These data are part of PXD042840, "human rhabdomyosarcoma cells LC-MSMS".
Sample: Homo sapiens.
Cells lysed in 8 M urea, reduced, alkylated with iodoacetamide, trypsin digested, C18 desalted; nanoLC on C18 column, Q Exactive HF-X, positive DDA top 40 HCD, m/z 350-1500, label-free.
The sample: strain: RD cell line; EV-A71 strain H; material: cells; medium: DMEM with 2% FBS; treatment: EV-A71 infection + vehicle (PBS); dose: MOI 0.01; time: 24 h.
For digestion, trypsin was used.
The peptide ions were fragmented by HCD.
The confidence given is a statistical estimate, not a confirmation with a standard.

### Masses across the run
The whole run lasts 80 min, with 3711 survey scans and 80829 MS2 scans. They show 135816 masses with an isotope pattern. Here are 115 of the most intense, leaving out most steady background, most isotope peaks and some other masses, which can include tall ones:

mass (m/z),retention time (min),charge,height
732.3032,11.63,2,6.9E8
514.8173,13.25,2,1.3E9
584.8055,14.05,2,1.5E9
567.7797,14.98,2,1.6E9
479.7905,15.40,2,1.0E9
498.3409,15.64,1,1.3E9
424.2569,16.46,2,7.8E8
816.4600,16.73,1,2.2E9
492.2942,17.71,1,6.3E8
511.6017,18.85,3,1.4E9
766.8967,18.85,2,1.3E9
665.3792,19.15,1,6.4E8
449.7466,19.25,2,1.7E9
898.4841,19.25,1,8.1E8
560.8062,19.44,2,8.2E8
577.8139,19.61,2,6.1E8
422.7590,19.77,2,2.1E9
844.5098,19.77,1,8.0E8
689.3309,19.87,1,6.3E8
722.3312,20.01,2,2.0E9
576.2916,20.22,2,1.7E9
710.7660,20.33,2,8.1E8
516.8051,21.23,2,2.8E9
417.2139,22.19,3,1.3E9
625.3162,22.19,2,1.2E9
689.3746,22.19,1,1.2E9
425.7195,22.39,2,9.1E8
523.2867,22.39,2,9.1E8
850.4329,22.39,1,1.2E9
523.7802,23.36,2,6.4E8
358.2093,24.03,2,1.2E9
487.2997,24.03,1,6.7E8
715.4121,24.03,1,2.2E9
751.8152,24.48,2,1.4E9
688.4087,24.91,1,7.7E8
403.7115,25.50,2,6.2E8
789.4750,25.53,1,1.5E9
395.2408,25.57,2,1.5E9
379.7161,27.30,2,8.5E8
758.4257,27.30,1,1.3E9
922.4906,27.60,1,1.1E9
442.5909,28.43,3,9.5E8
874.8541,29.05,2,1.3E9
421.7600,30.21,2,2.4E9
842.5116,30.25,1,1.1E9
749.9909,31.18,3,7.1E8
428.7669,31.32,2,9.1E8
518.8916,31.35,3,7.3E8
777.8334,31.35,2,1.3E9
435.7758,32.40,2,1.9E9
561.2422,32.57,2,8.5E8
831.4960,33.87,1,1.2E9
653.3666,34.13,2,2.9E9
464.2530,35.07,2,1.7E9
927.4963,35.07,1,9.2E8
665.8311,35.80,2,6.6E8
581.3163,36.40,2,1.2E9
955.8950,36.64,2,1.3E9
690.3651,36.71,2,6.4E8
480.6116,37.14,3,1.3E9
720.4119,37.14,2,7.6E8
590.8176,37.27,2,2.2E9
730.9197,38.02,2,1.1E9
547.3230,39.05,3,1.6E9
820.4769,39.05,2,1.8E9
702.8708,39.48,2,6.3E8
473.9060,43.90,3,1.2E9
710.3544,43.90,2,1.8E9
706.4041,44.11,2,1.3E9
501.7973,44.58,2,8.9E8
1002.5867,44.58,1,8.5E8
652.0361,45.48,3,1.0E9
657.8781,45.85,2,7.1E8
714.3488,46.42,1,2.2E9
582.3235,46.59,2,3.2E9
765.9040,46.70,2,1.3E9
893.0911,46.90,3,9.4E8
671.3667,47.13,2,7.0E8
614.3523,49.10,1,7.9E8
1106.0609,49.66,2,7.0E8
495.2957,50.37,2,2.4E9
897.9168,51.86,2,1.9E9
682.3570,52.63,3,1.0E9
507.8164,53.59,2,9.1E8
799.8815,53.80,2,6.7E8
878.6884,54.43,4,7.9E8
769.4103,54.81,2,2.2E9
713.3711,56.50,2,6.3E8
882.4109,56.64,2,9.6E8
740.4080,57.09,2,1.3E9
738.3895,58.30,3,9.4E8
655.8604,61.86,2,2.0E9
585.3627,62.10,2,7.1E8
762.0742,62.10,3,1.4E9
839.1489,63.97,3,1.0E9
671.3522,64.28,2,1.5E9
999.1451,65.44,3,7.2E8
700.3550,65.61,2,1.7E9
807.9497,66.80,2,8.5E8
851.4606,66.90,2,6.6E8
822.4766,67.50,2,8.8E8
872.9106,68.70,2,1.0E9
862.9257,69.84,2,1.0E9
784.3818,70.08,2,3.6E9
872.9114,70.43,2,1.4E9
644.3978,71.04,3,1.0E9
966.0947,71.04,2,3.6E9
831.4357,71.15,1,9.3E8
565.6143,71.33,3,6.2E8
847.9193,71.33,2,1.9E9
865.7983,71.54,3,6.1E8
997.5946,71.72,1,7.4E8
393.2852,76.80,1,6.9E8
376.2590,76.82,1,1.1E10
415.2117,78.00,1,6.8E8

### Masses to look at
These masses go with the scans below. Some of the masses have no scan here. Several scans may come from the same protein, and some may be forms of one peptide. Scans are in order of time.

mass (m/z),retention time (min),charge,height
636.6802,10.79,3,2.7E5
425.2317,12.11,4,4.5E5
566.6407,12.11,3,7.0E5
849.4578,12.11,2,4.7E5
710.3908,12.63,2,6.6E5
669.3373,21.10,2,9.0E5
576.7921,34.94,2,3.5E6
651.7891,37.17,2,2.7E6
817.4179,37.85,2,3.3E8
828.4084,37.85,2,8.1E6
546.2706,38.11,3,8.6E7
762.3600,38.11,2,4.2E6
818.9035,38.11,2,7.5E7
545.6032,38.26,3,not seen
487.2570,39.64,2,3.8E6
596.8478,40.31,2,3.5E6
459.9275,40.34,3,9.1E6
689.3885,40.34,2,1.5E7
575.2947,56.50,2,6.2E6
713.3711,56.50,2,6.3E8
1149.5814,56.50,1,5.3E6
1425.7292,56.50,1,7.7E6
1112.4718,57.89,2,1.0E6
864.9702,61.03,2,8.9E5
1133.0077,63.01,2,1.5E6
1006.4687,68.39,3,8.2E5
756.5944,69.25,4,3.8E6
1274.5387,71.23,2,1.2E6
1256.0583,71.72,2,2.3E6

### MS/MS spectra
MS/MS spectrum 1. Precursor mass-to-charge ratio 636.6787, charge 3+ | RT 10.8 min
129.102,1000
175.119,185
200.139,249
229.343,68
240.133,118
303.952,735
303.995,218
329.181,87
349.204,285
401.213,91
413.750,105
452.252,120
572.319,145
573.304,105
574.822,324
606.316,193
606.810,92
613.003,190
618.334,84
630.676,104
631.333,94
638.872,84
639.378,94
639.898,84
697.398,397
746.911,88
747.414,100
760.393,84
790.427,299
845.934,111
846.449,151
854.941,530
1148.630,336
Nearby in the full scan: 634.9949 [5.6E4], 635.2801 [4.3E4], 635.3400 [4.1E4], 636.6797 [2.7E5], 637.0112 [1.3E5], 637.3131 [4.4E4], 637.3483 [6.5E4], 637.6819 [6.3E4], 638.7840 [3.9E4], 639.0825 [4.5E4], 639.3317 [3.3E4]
Potential peptides:
1. AKESSEKPPEKPAKPER 99%
Interpreted peaks: y1 175.119; b2 200.139; b3 329.181; y6++ 349.204; y3 401.213; int(EKPP) 452.252; y10++ 574.822; b11++ 606.316; p-H2O+++ 630.676; y11++ 638.872; y11++ isotope 639.378; y6 697.398; y13++ 746.911; y13++ isotope 747.414; b7 760.393; y14++ 790.427; y15-H2O++ 845.934; y15++ 854.941; y10 1148.630

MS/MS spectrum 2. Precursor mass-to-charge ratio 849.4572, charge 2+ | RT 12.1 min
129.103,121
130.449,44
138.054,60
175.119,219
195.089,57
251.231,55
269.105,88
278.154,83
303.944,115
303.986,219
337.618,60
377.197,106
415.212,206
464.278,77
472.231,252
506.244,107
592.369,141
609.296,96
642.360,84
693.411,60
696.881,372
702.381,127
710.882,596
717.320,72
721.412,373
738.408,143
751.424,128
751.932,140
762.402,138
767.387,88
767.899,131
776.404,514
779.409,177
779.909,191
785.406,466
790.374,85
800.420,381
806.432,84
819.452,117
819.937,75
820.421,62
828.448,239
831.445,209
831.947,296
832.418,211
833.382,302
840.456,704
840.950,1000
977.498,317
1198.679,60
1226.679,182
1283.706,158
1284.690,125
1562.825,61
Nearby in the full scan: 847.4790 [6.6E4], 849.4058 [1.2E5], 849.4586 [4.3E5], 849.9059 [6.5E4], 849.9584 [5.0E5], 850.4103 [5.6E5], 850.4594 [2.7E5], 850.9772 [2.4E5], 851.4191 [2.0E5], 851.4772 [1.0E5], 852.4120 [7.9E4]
Potential peptides:
1. RGHIKEPLGTHGHMK 99%
Interpreted peaks: y1-H2O 129.103; int(GH) 195.089; int(HM) 269.105; y2 278.154; y3 415.212; b4 464.278; y4 472.231; b5 592.369; y5 609.296; b12++ 642.360; b13++ 710.882; b6 721.412; y14-H2O++ 762.402; b14-NH3++ 767.899; b14++ 776.404; p-H2O++ 840.456; p-NH3++ 840.950; y9 977.498; a11 1198.679; b11 1226.679; b12 1283.706

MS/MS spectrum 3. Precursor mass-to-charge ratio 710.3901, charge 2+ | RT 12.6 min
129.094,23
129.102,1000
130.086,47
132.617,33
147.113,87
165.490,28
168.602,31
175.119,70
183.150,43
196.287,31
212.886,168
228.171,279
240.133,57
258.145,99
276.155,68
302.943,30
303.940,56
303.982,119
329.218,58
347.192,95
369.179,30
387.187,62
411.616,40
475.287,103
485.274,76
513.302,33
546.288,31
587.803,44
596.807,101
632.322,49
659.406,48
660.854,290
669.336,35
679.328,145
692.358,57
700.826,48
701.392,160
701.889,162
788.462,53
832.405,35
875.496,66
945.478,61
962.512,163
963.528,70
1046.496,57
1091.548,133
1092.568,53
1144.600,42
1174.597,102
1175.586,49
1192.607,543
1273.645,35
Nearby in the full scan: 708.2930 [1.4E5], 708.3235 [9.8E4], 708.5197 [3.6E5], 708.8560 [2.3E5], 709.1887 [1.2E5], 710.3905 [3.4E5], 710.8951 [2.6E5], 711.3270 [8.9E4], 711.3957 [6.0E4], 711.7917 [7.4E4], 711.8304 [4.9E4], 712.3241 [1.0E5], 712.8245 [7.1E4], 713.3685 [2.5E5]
Potential peptides:
1. VKTESSEALKAEK 99%
Interpreted peaks: y1-H2O 129.102; y1-NH3 130.086; y1 147.113; b2 228.171; y2-H2O 258.145; y2 276.155; b3 329.218; y3 347.192; y4 475.287; y10++ 546.288; y11-H2O++ 587.803; y11++ 596.807; b6 632.322; y6 659.406; y12++ 660.854; p-H2O++ 701.392; p-H2O++ isotope 701.889; y7 788.462; b8 832.405; y8 875.496; b9 945.478; y9 962.512; y10 1091.548; b11 1144.600; y11-H2O 1174.597; y11-NH3 1175.586; y11 1192.607; b12 1273.645

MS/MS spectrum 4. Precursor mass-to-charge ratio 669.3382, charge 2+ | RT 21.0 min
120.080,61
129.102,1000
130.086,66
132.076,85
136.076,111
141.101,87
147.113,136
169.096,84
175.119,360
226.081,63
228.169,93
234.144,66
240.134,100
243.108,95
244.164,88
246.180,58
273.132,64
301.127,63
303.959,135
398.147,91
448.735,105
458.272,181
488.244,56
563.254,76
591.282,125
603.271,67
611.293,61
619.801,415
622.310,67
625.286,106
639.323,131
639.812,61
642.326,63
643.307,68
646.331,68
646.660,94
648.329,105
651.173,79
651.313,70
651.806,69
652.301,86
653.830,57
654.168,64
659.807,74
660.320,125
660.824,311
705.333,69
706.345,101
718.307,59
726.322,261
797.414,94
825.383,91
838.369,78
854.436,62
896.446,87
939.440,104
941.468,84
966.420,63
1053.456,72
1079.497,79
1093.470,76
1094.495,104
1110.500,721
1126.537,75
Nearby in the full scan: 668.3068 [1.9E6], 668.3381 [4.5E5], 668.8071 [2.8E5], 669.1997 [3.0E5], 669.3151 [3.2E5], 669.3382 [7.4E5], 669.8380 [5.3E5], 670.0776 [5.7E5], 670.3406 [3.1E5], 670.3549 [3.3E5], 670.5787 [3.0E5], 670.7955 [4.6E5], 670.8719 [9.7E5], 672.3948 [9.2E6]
Potential peptides:
1. VKGNNVYC[Carbamidomethyl]LDR 99%
Interpreted peaks: Imm-Y 136.076; y1 175.119; b2 228.169; y4 563.254; y10-NH3++ 611.293; y10++ 619.801; p-H2O++ 660.320; p-NH3++ 660.824; y5 726.322; y6 825.383; y7 939.440; y9-NH3 1093.470; y9 1110.500

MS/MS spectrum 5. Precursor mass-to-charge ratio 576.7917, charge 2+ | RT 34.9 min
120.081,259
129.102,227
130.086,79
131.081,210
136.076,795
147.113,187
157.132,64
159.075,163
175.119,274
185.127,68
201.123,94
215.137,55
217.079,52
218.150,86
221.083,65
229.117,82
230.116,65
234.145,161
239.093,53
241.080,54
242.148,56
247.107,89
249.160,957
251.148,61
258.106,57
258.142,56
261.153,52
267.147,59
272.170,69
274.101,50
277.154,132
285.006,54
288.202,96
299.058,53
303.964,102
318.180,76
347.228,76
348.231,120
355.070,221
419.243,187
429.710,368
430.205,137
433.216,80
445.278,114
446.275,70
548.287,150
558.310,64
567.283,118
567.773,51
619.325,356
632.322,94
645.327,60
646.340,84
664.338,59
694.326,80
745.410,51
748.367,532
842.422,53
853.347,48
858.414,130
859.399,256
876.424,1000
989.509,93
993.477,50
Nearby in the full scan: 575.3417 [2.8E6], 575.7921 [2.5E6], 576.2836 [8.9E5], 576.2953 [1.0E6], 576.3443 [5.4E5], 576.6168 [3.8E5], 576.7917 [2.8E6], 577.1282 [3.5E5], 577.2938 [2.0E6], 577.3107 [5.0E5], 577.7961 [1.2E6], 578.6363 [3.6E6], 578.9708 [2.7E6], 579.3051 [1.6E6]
Potential peptides:
1. YIQEAEMLR 99%
Interpreted peaks: Imm-Y 136.076; y1 175.119; int(IQ) 242.148; a2 249.160; int(QE) 258.106; b2 277.154; y2 288.202; y3 419.243; y7-H2O++ 429.710; y7-NH3++ 430.205; y4 548.287; y5 619.325; y6 748.367; y7-H2O 858.414; y7-NH3 859.399; y7 876.424; y8 989.509

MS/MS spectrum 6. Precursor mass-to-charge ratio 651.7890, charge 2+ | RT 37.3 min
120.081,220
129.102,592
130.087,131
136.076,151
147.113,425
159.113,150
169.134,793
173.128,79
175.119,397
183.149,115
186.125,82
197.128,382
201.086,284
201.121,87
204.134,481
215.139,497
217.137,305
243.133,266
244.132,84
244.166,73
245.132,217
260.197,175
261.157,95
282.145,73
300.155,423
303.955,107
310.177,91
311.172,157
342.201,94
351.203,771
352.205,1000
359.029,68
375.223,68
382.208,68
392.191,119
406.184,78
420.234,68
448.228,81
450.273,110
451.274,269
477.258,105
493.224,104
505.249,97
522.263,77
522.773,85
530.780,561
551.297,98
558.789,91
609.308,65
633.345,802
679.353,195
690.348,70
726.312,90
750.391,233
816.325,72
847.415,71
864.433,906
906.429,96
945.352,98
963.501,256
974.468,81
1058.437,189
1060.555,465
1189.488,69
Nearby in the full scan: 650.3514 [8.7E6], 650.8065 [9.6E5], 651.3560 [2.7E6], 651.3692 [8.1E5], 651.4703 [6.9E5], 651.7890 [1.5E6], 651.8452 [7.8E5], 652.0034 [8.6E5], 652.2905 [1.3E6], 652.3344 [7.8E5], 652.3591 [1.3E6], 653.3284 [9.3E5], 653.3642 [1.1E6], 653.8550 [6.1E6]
Potential peptides:
1. LMIEMDGTENK + a sodium ion in place of a proton (+21.982 Da) (site open) 40%
2. anything else 60%
Interpreted peaks: y1-H2O 129.102; y1-NH3 130.087; y1 147.113; a2 217.137; y2-NH3 244.132; b2 245.132; y2 261.157; y7 816.325; y8 945.352; y9 1058.437; y10 1189.488

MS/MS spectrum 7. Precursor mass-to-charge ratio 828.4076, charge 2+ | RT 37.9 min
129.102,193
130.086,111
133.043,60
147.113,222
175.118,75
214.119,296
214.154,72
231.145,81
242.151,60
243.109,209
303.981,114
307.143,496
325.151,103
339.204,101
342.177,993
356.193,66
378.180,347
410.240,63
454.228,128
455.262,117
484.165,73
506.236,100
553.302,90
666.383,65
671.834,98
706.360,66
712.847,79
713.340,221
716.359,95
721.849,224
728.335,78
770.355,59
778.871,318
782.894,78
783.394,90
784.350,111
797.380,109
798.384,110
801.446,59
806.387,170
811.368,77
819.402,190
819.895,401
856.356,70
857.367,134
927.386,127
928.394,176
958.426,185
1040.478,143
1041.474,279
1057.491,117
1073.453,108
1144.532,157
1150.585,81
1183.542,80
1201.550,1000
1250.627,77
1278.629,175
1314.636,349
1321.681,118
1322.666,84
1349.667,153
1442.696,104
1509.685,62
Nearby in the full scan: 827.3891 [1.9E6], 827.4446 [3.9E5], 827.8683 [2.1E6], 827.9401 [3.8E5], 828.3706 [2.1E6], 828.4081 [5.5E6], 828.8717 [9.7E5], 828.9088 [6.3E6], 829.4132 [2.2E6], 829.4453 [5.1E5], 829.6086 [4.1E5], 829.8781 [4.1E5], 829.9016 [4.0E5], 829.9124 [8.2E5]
Potential peptides:
1. VNQIGSVTESLQAC[Carbamidomethyl]K + a sodium ion in place of a proton (+21.982 Da) (site open) 70%
2. VNQIGSVTESIQAC[Carbamidomethyl]K with a sodium ion in place of a proton (+21.982 Da) (unlocalised) 20%
I/L variants: identical fragment masses.
Interpreted peaks, assuming the first: y1-H2O 129.102; y1-NH3 130.086; Imm-C(cam) 133.043; y1 147.113; b2 214.119; int(QI-CO) 214.154; int(QI) 242.151; int(NQ) 243.109; y2 307.143; b3-NH3 325.151; b3 342.177; int(NQI) 356.193; y3 378.180; b4 455.262; y4 506.236; y6 706.360; y13-H2O++ 712.847; y13-NH3++ 713.340; y13++ 721.849; y14-NH3++ 770.355; y14++ 778.871; p-H2O++ 819.402; p-NH3++ 819.895; y8 958.426; y9-NH3 1040.478; y9 1057.491; y10 1144.532; y11-H2O 1183.542; y11 1201.550; a12 1250.627; b12 1278.629; y12 1314.636; b13 1349.667; y13 1442.696; b14 1509.685

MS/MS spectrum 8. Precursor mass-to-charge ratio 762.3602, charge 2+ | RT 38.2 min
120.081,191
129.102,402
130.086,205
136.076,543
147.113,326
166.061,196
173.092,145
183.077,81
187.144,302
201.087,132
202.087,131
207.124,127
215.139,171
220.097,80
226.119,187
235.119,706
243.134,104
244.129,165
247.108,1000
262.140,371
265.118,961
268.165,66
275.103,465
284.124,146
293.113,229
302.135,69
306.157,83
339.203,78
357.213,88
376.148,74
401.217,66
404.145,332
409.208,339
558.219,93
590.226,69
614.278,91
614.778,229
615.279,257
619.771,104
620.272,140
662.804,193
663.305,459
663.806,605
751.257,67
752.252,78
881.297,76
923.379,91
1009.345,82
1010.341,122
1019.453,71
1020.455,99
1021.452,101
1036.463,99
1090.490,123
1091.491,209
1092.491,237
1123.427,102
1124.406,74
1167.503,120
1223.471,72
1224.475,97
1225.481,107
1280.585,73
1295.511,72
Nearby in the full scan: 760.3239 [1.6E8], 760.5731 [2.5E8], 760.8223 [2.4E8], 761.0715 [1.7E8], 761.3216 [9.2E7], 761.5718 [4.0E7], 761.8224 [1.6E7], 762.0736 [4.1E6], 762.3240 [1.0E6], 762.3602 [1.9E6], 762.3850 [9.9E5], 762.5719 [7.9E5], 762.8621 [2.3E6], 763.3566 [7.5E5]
Potential peptides:
1. DKLMIEMDGTENK 95%
Interpreted peaks: y1-H2O 129.102; y1-NH3 130.086; y1 147.113; b2-H2O 226.119; b2 244.129; b3-H2O 339.203; b3 357.213; y8 923.379; y9 1036.463; y10 1167.503; y11 1280.585

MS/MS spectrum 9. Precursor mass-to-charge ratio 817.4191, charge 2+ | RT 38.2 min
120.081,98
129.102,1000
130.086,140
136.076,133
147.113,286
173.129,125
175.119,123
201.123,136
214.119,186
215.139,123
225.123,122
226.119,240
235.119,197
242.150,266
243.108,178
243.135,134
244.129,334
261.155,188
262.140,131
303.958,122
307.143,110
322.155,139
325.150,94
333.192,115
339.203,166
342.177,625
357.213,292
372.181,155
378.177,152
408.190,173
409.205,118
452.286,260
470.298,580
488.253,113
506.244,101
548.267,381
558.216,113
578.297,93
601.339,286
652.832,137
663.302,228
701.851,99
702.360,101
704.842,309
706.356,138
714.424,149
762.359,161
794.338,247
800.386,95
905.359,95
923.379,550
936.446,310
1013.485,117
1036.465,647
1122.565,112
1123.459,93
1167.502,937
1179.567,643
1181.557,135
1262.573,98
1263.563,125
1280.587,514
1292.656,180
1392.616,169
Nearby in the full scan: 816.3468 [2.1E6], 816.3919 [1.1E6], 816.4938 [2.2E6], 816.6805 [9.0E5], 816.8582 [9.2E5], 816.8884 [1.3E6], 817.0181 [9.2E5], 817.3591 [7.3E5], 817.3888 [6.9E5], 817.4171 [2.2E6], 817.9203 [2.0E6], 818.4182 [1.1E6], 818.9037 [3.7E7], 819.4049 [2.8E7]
Potential peptides:
1. VNQIGSVTESIQAC[Carbamidomethyl]K 50%
2. VNQIGSVTESLQAC[Carbamidomethyl]K 50%
I/L variants: identical fragment masses.
Interpreted peaks, assuming the first: y1-H2O 129.102; y1-NH3 130.086; y1 147.113; b2 214.119; int(GSV-H2O) 226.119; int(GSV) 244.129; y2 307.143; b3-NH3 325.150; b3 342.177; int(IGSV) 357.213; y3 378.177; y7-H2O++ 409.205; y4 506.244; y13-H2O++ 701.851; y6 706.356; y8 936.446; y10 1122.565; y11 1179.567; y12 1292.656

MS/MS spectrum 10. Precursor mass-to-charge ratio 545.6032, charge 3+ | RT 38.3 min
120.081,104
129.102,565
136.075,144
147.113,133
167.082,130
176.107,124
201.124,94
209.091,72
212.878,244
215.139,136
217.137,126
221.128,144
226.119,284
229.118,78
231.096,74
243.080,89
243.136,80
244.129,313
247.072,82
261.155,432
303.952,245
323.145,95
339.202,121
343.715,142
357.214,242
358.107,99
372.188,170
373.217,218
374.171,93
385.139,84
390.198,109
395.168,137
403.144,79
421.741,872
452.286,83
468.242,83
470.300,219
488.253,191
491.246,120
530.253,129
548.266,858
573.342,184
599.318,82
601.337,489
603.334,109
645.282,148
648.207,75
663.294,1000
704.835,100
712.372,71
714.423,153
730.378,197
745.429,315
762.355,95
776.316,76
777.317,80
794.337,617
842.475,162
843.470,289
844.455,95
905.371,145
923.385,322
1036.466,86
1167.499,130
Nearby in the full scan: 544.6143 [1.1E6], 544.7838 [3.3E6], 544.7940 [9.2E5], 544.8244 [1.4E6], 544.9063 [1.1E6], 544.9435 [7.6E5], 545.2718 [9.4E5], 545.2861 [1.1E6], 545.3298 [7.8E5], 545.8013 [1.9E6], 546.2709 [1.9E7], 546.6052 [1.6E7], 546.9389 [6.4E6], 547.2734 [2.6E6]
Potential peptides: not identified

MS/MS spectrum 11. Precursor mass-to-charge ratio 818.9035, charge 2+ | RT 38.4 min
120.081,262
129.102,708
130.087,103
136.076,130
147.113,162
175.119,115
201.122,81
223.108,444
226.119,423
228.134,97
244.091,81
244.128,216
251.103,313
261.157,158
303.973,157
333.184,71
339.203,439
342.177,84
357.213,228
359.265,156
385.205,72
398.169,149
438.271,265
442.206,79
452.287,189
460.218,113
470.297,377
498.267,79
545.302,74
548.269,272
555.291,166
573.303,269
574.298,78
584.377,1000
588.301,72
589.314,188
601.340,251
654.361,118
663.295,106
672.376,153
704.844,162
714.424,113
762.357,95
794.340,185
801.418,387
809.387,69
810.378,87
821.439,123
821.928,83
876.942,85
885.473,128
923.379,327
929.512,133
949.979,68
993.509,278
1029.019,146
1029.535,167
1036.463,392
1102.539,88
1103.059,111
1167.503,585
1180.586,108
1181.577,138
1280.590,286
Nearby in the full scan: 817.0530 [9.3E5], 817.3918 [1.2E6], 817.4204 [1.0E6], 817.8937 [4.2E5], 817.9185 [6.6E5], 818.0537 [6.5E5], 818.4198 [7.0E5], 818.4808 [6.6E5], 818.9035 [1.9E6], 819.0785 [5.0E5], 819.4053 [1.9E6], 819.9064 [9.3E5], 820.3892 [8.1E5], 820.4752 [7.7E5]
Relative to scan 8, this peptide measures about 113.09 Da heavier. The two peak together, so the shorter may have broken off the longer in the ion source. Recurring here: scan 8's y1, y8, y9, y10 and y11. Shifted by that mass: that scan's b2 to 357.213 (b3 here), b3 to 470.297 (b4 here).
Potential peptides:
1. IDKLMIEMDGTENK 99%
Interpreted peaks: y1-H2O 129.102; y1-NH3 130.087; y1 147.113; a2 201.122; y2-NH3 244.128; y2 261.157; b3-H2O 339.203; b3 357.213; b4-H2O 452.287; b4 470.297; y5 548.269; b5 601.340; y6 663.295; y12++ 704.844; b6 714.424; y13++ 762.357; y7 794.340; y8 923.379; y9 1036.463; y10 1167.503; y11 1280.590

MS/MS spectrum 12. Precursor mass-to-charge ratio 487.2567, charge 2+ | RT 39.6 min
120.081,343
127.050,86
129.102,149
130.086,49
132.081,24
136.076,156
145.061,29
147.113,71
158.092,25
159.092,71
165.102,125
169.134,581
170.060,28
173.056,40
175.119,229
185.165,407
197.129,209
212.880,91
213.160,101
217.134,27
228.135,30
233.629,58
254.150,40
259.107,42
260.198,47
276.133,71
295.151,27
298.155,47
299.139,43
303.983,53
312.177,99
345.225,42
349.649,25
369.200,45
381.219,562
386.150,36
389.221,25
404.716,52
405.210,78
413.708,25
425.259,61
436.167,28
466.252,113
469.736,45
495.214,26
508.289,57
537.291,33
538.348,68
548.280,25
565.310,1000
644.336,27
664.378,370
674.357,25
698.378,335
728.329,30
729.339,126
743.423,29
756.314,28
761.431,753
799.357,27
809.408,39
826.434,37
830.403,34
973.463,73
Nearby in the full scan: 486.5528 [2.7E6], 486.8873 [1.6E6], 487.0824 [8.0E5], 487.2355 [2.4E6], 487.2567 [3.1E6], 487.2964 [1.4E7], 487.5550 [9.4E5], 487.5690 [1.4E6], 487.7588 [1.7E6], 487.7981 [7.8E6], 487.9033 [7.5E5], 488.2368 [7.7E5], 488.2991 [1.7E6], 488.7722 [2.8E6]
Potential peptides:
1. FQC[Carbamidomethyl]LLHR 99%
Interpreted peaks: Imm-F 120.081; y1-NH3 158.092; y1 175.119; b2-NH3 259.107; b2 276.133; y2-NH3 295.151; y2 312.177; y6-NH3++ 405.210; y3 425.259; b3 436.167; y4 538.348; y5 698.378; y6-NH3 809.408; y6 826.434

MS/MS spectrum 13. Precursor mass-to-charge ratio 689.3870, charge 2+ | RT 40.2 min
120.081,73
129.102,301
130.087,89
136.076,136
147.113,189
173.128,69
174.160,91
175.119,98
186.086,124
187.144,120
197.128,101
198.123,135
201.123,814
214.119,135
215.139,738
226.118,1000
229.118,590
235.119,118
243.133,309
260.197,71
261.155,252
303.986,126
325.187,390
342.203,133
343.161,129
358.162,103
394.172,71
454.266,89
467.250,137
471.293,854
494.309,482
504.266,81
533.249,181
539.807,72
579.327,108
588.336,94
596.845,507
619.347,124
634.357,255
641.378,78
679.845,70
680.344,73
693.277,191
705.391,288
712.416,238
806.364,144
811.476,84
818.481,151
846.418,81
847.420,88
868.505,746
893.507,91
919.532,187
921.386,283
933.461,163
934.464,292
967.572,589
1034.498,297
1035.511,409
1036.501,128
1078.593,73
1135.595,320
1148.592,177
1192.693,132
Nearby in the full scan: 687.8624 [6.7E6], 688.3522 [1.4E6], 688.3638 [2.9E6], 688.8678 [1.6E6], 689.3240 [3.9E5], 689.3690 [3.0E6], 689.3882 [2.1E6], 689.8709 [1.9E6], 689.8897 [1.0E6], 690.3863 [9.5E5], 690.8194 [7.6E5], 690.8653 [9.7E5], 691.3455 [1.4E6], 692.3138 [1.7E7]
Potential peptides:
1. ANPQVGVAFPHIK 99%
Interpreted peaks: Imm-F 120.081; y1-H2O 129.102; y1-NH3 130.087; y1 147.113; b2 186.086; y2 260.197; int(PQV) 325.187; b4-NH3 394.172; y4 494.309; y10-NH3++ 539.807; y11-NH3++ 588.336; y11++ 596.845; y5 641.378; y6 712.416; y7 811.476; y8 868.505; y9 967.572; y11 1192.693

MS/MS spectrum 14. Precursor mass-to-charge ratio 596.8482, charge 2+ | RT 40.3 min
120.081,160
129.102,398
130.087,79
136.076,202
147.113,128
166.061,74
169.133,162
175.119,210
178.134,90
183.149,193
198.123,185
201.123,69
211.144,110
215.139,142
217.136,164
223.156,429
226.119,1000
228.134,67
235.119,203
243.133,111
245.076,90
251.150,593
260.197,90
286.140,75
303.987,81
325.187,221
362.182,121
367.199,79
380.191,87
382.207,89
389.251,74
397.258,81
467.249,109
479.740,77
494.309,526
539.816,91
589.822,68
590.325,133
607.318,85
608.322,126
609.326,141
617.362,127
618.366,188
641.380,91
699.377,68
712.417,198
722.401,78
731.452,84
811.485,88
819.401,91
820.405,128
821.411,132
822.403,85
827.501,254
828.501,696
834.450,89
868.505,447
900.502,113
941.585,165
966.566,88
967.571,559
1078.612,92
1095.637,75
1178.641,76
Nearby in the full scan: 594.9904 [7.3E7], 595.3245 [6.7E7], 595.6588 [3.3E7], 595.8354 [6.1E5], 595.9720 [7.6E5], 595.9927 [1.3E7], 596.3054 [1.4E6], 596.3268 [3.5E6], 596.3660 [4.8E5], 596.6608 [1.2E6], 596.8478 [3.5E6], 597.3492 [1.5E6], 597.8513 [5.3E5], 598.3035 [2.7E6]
Against scan 13, the neutral mass is about 185.08 Da lighter. Shared peaks include that scan's y1, y2, y4, y5, y6, y7, y8 and y9.
Potential peptides:
1. PQVGVAFPHIK 99%
Interpreted peaks: Imm-F 120.081; y1-H2O 129.102; y1-NH3 130.087; y1 147.113; a2 198.123; b2 226.119; int(GVA) 228.134; y2 260.197; b3 325.187; b4 382.207; y3 397.258; b9++ 467.249; y4 494.309; y10-NH3++ 539.816; y5 641.380; b7 699.377; y6 712.417; y7 811.485; y8 868.505; y9 967.571; y10-NH3 1078.612; y10 1095.637

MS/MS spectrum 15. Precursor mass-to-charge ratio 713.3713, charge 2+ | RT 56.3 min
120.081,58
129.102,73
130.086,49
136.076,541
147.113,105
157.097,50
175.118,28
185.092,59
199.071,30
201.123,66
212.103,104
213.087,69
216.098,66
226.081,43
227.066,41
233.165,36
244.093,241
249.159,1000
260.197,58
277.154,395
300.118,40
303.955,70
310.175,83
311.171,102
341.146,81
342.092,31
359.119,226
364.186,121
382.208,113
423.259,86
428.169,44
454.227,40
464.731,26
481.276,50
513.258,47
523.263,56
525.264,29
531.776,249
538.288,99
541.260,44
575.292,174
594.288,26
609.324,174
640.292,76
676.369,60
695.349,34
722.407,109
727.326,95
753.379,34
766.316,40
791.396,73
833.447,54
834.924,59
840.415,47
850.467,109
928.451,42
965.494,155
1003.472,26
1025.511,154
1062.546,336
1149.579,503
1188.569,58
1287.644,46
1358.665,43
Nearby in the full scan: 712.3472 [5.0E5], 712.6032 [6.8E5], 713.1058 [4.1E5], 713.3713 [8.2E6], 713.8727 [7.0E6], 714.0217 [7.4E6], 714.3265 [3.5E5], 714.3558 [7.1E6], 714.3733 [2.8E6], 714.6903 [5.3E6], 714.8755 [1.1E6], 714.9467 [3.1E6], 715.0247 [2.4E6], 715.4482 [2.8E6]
Potential peptides:
1. YISPDQLADLYK 99%
Interpreted peaks: y1-H2O 129.102; y1-NH3 130.086; Imm-Y 136.076; y1 147.113; int(SP-CO) 157.097; int(SP) 185.092; int(IS) 201.123; int(PD) 213.087; int(DQ-CO) 216.098; int(DQ) 244.093; a2 249.159; b2 277.154; int(SPD) 300.118; y2 310.175; int(PDQ) 341.146; b3 364.186; y3 423.259; int(PDQL) 454.227; y9-NH3++ 523.263; int(PDQLA) 525.264; y9++ 531.776; y4 538.288; y10++ 575.292; y5 609.324; int(PDQLAD) 640.292; y6 722.407; y7-NH3 833.447; y7 850.467; y8 965.494; b9 1003.472; y9 1062.546; y10 1149.579

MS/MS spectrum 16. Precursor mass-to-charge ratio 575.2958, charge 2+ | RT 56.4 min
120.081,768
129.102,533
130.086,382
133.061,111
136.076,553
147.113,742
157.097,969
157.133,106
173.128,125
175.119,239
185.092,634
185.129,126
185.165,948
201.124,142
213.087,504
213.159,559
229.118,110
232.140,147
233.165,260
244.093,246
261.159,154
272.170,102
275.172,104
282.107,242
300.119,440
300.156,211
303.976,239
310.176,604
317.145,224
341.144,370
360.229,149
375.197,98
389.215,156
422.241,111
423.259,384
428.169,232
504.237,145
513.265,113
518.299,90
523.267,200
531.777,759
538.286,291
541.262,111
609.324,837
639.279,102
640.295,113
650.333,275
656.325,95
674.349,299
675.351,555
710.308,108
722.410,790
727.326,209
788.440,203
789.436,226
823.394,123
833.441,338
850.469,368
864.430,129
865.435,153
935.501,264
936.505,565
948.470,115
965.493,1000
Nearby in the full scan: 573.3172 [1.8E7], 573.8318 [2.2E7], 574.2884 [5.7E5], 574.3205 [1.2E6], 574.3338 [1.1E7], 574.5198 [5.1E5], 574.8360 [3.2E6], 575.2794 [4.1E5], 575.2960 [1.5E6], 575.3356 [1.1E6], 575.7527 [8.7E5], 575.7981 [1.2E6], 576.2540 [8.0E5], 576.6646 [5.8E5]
Compared with scan 15, the neutral mass is about 276.15 Da lighter. The two peak together, so the shorter may have broken off the longer in the ion source. The peaks in common include that scan's y2, y3, y4, y5, y6, y7, y8 and y9++. Moved by the same mass: scan 15's b9 to 727.326 (b7 here).
Potential peptides:
1. SPDQLADLYK 99%
Interpreted peaks: y1-H2O 129.102; y1-NH3 130.086; Imm-Y 136.076; y1 147.113; a2 157.097; int(LA-CO) 157.133; b2 185.092; int(LA) 185.129; int(DL-CO) 201.124; int(PD) 213.087; int(DL) 229.118; int(DQ) 244.093; b3-H2O 282.107; b3 300.119; int(LAD) 300.156; y2 310.176; int(PDQ) 341.144; y3 423.259; a5 513.265; y9-NH3++ 523.267; y9++ 531.777; y4 538.286; b5 541.262; y5 609.324; int(PDQLAD) 640.295; y6 722.410; b7 727.326; y7-NH3 833.441; y7 850.469; y8-NH3 948.470; y8 965.493

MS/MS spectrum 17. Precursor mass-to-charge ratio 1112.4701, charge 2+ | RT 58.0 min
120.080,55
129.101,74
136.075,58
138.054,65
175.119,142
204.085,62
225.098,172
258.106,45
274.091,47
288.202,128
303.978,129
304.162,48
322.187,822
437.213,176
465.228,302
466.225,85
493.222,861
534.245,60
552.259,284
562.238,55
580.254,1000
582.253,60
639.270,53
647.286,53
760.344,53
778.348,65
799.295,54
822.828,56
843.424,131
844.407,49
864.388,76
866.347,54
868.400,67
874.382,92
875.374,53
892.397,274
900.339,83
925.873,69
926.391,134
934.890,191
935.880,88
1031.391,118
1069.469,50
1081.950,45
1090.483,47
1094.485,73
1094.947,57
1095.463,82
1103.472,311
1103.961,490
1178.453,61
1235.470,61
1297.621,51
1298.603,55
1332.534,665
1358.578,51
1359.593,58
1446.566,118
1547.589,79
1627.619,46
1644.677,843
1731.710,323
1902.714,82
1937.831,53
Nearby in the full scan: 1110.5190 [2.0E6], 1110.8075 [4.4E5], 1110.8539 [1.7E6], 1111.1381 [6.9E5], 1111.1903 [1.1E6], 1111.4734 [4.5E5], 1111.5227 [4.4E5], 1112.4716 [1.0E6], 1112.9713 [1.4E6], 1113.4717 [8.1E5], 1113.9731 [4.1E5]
Potential peptides:
1. C[Pyro-carbamidomethyl]IVHSPTNPGFMTC[Carbamidomethyl]SDDFR 70%
2. anything else 30%
Interpreted peaks: Imm-F 120.080; y1 175.119; int(HS) 225.098; y2 322.187; y3 437.213; a4 465.228; b4 493.222; a5 552.259; b5-H2O 562.238; b5 580.254; y5 639.270; b7-H2O 760.344; b7 778.348; y6 799.295; y14++ 822.828; y15++ 866.347; b8-H2O 874.382; b8-NH3 875.374; b8 892.397; y7 900.339; y16-H2O++ 925.873; y16-NH3++ 926.391; y16++ 934.890; y8 1031.391; p-H2O++ 1103.472; p-NH3++ 1103.961; y9 1178.453; y10 1235.470; y11 1332.534; y12 1446.566; y14 1644.677; y15 1731.710; b17 1902.714

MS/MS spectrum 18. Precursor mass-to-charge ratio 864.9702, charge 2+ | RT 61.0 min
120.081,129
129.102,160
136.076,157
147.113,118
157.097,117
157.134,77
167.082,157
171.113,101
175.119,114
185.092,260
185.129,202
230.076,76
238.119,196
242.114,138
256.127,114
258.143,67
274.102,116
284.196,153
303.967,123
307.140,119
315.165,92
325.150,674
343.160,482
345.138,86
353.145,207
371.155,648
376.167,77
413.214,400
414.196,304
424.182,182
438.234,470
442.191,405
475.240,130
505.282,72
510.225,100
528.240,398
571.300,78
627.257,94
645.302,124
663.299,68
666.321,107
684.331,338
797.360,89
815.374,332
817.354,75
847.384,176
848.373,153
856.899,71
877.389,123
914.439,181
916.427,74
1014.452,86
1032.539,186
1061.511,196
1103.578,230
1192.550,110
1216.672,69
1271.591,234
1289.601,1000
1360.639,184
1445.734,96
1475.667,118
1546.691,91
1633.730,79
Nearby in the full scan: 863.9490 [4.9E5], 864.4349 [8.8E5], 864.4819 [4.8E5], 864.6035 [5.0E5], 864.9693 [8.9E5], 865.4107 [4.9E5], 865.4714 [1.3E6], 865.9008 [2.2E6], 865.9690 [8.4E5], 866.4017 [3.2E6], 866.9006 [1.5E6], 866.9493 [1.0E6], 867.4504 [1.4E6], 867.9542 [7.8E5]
Potential peptides:
1. LAVN[Deamidated]NIAGIEEVNMIK 45%
2. LAVNN[Deamidated]IAGIEEVNMIK 35%
3. anything else 20%
The fragments leave the site open.
Interpreted peaks, assuming the first: y1-H2O 129.102; y1 147.113; a2 157.134; b2 185.129; b3 284.196; y4 505.282; y9 1032.539; y10 1103.578; y11 1216.672; y13 1445.734

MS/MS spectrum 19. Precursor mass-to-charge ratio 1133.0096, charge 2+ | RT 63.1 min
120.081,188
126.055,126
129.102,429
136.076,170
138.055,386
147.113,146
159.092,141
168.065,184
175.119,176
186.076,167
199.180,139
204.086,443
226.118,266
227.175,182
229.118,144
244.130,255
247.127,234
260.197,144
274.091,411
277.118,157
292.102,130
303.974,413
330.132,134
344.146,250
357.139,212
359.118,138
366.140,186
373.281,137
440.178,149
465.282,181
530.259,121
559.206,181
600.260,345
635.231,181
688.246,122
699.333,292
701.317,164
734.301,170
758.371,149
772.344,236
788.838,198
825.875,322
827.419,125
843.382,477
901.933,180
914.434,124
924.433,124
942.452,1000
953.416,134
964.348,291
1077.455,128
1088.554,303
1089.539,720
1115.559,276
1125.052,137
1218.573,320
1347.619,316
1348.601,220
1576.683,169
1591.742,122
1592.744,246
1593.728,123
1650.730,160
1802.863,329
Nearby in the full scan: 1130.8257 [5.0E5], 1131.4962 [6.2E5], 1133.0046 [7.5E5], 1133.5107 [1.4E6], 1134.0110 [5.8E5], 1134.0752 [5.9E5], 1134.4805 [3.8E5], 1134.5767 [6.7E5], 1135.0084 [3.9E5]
Potential peptides:
1. DKPSGDTAAVFEEGGDVDDLLD 99%
Interpreted peaks: Imm-F 120.081; b2-H2O 226.118; y2-H2O 229.118; b2 244.130; y2 247.127; int(DVD) 330.132; int(DDL) 344.146; int(PSGD) 357.139; int(EGGD) 359.118; b6 600.260; b7 701.317; b8 772.344; b16++ 788.838; b9 843.382; b10-H2O 924.433; b10 942.452; b19++ 953.416; b11 1089.539; b12 1218.573; b13 1347.619; b16 1576.683

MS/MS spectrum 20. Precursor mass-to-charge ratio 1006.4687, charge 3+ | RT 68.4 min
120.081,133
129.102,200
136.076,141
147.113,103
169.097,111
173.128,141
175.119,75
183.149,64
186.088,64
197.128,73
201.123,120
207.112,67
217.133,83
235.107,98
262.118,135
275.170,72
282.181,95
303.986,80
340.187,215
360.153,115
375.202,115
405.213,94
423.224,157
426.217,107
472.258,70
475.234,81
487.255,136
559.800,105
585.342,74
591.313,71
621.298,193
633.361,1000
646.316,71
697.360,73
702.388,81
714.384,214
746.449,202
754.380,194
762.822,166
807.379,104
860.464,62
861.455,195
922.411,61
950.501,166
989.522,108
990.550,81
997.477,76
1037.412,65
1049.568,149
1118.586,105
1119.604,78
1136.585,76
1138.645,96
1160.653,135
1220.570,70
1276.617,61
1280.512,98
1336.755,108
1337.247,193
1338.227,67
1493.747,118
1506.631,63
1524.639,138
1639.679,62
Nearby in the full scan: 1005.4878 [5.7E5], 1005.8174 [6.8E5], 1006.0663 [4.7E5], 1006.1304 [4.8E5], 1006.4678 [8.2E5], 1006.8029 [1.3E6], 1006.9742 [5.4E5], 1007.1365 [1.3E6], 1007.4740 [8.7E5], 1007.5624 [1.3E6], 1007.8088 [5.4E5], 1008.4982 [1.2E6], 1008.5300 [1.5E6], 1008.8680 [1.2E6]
Potential peptides:
1. SFIKDYPVVSIEDPFDQDDWGAW[Dioxidation]QK 85%
2. anything else 15%
Interpreted peaks: Imm-F 120.081; y1-H2O 129.102; Imm-Y 136.076; y1 147.113; a2 207.112; b2 235.107; y2 275.170; int(DPF) 360.153; b7++ 426.217; b10-H2O++ 559.800; b5 591.313; y5 621.298; b6 754.380; y12++ 762.822; y6 807.379; y7 922.411; b8 950.501; b9 1049.568; b10-H2O 1118.586; b10 1136.585; y10 1280.512; b13 1493.747; y12-H2O 1506.631; y12 1524.639; y13 1639.679

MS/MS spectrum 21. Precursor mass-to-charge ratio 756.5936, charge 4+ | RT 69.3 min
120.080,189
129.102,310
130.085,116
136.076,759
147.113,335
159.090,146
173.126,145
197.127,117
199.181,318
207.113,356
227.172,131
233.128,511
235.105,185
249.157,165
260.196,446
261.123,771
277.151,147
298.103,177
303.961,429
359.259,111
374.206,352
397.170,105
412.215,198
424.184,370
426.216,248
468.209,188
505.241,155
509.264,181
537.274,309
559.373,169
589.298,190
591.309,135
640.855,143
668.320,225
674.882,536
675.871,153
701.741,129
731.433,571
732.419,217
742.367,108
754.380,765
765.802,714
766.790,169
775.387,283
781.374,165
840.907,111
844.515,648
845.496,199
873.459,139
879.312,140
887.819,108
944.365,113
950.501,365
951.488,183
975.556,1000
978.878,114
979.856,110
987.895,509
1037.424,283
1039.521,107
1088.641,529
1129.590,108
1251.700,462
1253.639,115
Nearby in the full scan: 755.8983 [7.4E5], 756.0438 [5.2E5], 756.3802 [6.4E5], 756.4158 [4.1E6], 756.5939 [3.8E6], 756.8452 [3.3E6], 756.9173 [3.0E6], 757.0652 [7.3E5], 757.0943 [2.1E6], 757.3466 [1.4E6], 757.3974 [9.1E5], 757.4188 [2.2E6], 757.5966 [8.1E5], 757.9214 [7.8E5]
Relative to scan 20, the neutral mass is about 5.96 Da heavier. Recurring here: scan 20's b2, b5, b6, b7++, b8 and y1. Shifted by that mass, divided by the ion's charge: that scan's y12++ to 765.802.
Potential peptides:
1. SFIKDYPVVSIEDPFDQDDWGAWQK with a calcium ion in place of two protons (+37.947 Da) (unlocalised) 90%
Interpreted peaks: Imm-F 120.080; y1-H2O 129.102; y1-NH3 130.085; Imm-Y 136.076; y1 147.113; Imm-W 159.090; a2 207.113; b2 235.105; b7++ 426.216; y5 589.298; b5 591.309; b6 754.380; y12++ 765.802; y6 775.387; y14-NH3++ 879.312; y14++ 887.819; y15++ 944.365; b8 950.501; y16-H2O++ 978.878; y16++ 987.895; y17++ 1037.424

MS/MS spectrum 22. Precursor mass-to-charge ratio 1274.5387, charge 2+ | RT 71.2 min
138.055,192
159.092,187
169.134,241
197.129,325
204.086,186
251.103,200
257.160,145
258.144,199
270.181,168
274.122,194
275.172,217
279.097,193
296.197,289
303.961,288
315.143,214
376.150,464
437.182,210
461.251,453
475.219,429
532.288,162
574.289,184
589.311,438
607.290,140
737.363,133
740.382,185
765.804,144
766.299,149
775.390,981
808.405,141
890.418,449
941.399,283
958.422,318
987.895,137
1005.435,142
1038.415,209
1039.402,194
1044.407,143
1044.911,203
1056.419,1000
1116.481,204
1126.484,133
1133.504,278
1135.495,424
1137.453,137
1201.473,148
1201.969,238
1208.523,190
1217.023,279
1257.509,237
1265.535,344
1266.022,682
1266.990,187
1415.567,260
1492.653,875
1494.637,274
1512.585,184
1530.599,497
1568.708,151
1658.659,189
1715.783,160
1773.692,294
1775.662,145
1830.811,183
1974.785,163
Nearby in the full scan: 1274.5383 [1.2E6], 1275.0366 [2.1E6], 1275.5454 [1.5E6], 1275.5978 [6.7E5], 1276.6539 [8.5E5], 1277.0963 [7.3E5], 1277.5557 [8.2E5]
Relative to scan 21, this peptide measures about 475.28 Da lighter. The peaks in common include that scan's y5, y6 and y16++. Moved by the same mass: scan 21's b6 to 279.097 (b2 here), b8 to 475.219 (b4 here).
Potential peptides:
1. DYPVVSIEDPFDQDDWGAWQK and a calcium ion in place of two protons (+37.947 Da), position not fixed by the fragments 90%
Interpreted peaks: Imm-W 159.092; int(PV-CO) 169.134; int(PV) 197.129; a2 251.103; y2-H2O 257.160; y2-NH3 258.144; y2 275.172; b2 279.097; int(PVV) 296.197; b3 376.150; y3 461.251; b4 475.219; y4 532.288; b5 574.289; y5 589.311; y6 775.390; y7 890.418; b8 941.399; y16++ 987.895; y8 1005.435; b9-H2O 1038.415; b9 1056.419; y9-NH3 1116.481; y19-H2O++ 1126.484; y9 1133.504; y19++ 1135.495; y20++ 1217.023; p-H2O++ 1265.535; p-NH3++ 1266.022; b12 1415.567; y12 1492.653; b14 1658.659; b15 1773.692; y16 1974.785

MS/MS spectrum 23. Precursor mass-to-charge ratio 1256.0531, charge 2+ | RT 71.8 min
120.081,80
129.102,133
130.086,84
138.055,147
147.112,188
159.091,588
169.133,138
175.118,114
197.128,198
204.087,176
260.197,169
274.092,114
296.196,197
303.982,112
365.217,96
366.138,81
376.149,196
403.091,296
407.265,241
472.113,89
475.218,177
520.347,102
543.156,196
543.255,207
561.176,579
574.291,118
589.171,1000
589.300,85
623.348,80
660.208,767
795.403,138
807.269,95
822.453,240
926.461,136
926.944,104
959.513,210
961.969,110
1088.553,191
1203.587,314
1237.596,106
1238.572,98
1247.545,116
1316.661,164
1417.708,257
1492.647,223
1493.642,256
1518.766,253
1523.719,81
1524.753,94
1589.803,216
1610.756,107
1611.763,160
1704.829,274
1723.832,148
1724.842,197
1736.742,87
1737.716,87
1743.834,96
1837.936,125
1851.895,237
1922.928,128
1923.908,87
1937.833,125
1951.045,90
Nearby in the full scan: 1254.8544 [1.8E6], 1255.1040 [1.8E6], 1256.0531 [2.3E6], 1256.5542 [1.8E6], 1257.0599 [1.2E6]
Potential peptides:
1. DYPVVSIEDPFDQDDWGAWQ[Deamidated]K 35%
2. DYPVVSIEDPFDQ[Deamidated]DDWGAWQK 30%
3. anything else 35%
The fragments leave the site open.
Interpreted peaks, assuming the first: Imm-F 120.081; y1-H2O 129.102; y1-NH3 130.086; y1 147.112; Imm-W 159.091; b3 376.149; b4 475.218; b5 574.291; p-NH3++ 1247.545; y12 1493.642; y14 1737.716; y16 1937.833

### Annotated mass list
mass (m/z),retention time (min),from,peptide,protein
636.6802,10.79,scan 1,AKESSEKPPEKPAKPER,MAP1A
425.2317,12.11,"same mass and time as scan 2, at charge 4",RGHIKEPLGTHGHMK,TSR1
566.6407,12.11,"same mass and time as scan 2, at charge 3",RGHIKEPLGTHGHMK,TSR1
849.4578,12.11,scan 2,RGHIKEPLGTHGHMK,TSR1
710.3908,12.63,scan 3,VKTESSEALKAEK,MAP1A
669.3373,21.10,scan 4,VKGNNVYC[Carbamidomethyl]LDR,COPA
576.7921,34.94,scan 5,YIQEAEMLR,CSTF1
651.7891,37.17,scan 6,LMIEMDGTENK + a sodium ion in place of a proton (+21.982 Da) (site open) (only a guess),"ENO1, if the peptide is right"
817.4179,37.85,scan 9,VNQIGSVTESIQAC[Carbamidomethyl]K (I or L uncertain),ENO1 (or a close relative)
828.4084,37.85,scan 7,"VNQIGSVTESLQAC[Carbamidomethyl]K plus a sodium ion in place of a proton (+21.982 Da), site not determined (I or L uncertain)",ENO1 (or a close relative)
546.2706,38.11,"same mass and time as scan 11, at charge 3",IDKLMIEMDGTENK,ENO1
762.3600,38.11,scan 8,DKLMIEMDGTENK,ENO1
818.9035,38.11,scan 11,IDKLMIEMDGTENK,ENO1
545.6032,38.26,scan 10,unassigned,-
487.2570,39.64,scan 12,FQC[Carbamidomethyl]LLHR,XRCC5
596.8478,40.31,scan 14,PQVGVAFPHIK,XRCC5
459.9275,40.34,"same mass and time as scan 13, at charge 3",ANPQVGVAFPHIK,XRCC5
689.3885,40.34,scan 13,ANPQVGVAFPHIK,XRCC5
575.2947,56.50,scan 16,SPDQLADLYK,ENO1
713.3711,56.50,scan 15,YISPDQLADLYK,ENO1
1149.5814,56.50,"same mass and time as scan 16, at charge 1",SPDQLADLYK,ENO1
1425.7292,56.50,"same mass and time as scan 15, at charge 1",YISPDQLADLYK,ENO1
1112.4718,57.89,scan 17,C[Pyro-carbamidomethyl]IVHSPTNPGFMTC[Carbamidomethyl]SDDFR (uncertain),"CSTF1, if the peptide is right"
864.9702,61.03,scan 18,LAVN[Deamidated]NIAGIEEVNMIK (site uncertain),BTF3L4
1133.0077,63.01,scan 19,DKPSGDTAAVFEEGGDVDDLLD,XRCC5
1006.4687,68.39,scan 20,SFIKDYPVVSIEDPFDQDDWGAW[Dioxidation]QK,ENO1
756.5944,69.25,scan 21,"SFIKDYPVVSIEDPFDQDDWGAWQK and a calcium ion in place of two protons (+37.947 Da), position not fixed by the fragments",ENO1
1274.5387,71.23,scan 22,"DYPVVSIEDPFDQDDWGAWQK plus a calcium ion in place of two protons (+37.947 Da), site not determined",ENO1
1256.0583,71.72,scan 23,DYPVVSIEDPFDQDDWGAWQ[Deamidated]K (only a guess),"ENO1, if the peptide is right"

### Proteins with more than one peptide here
- Scans 1 and 3: 2 peptides of Microtubule-associated protein 1A (MAP1A, P78559). These scans cover residues 363-392 of its 2803 residues.
- Scans 7, 8, 9, 11, 15, 16, 20, 21 and 22: 8 peptides of Alpha-enolase (ENO1, P06733). These scans cover residues 90-103, 270-306 and 344-358 of its 434 residues. 2 of the peptides could also come from a close relative. Scans 6 and 23 may belong here too.
- Scans 12, 13, 14 and 19: 4 peptides of X-ray repair cross-complementing protein 5 (XRCC5, P13010). These scans cover residues 401-413, 491-497 and 709-730 of its 732 residues.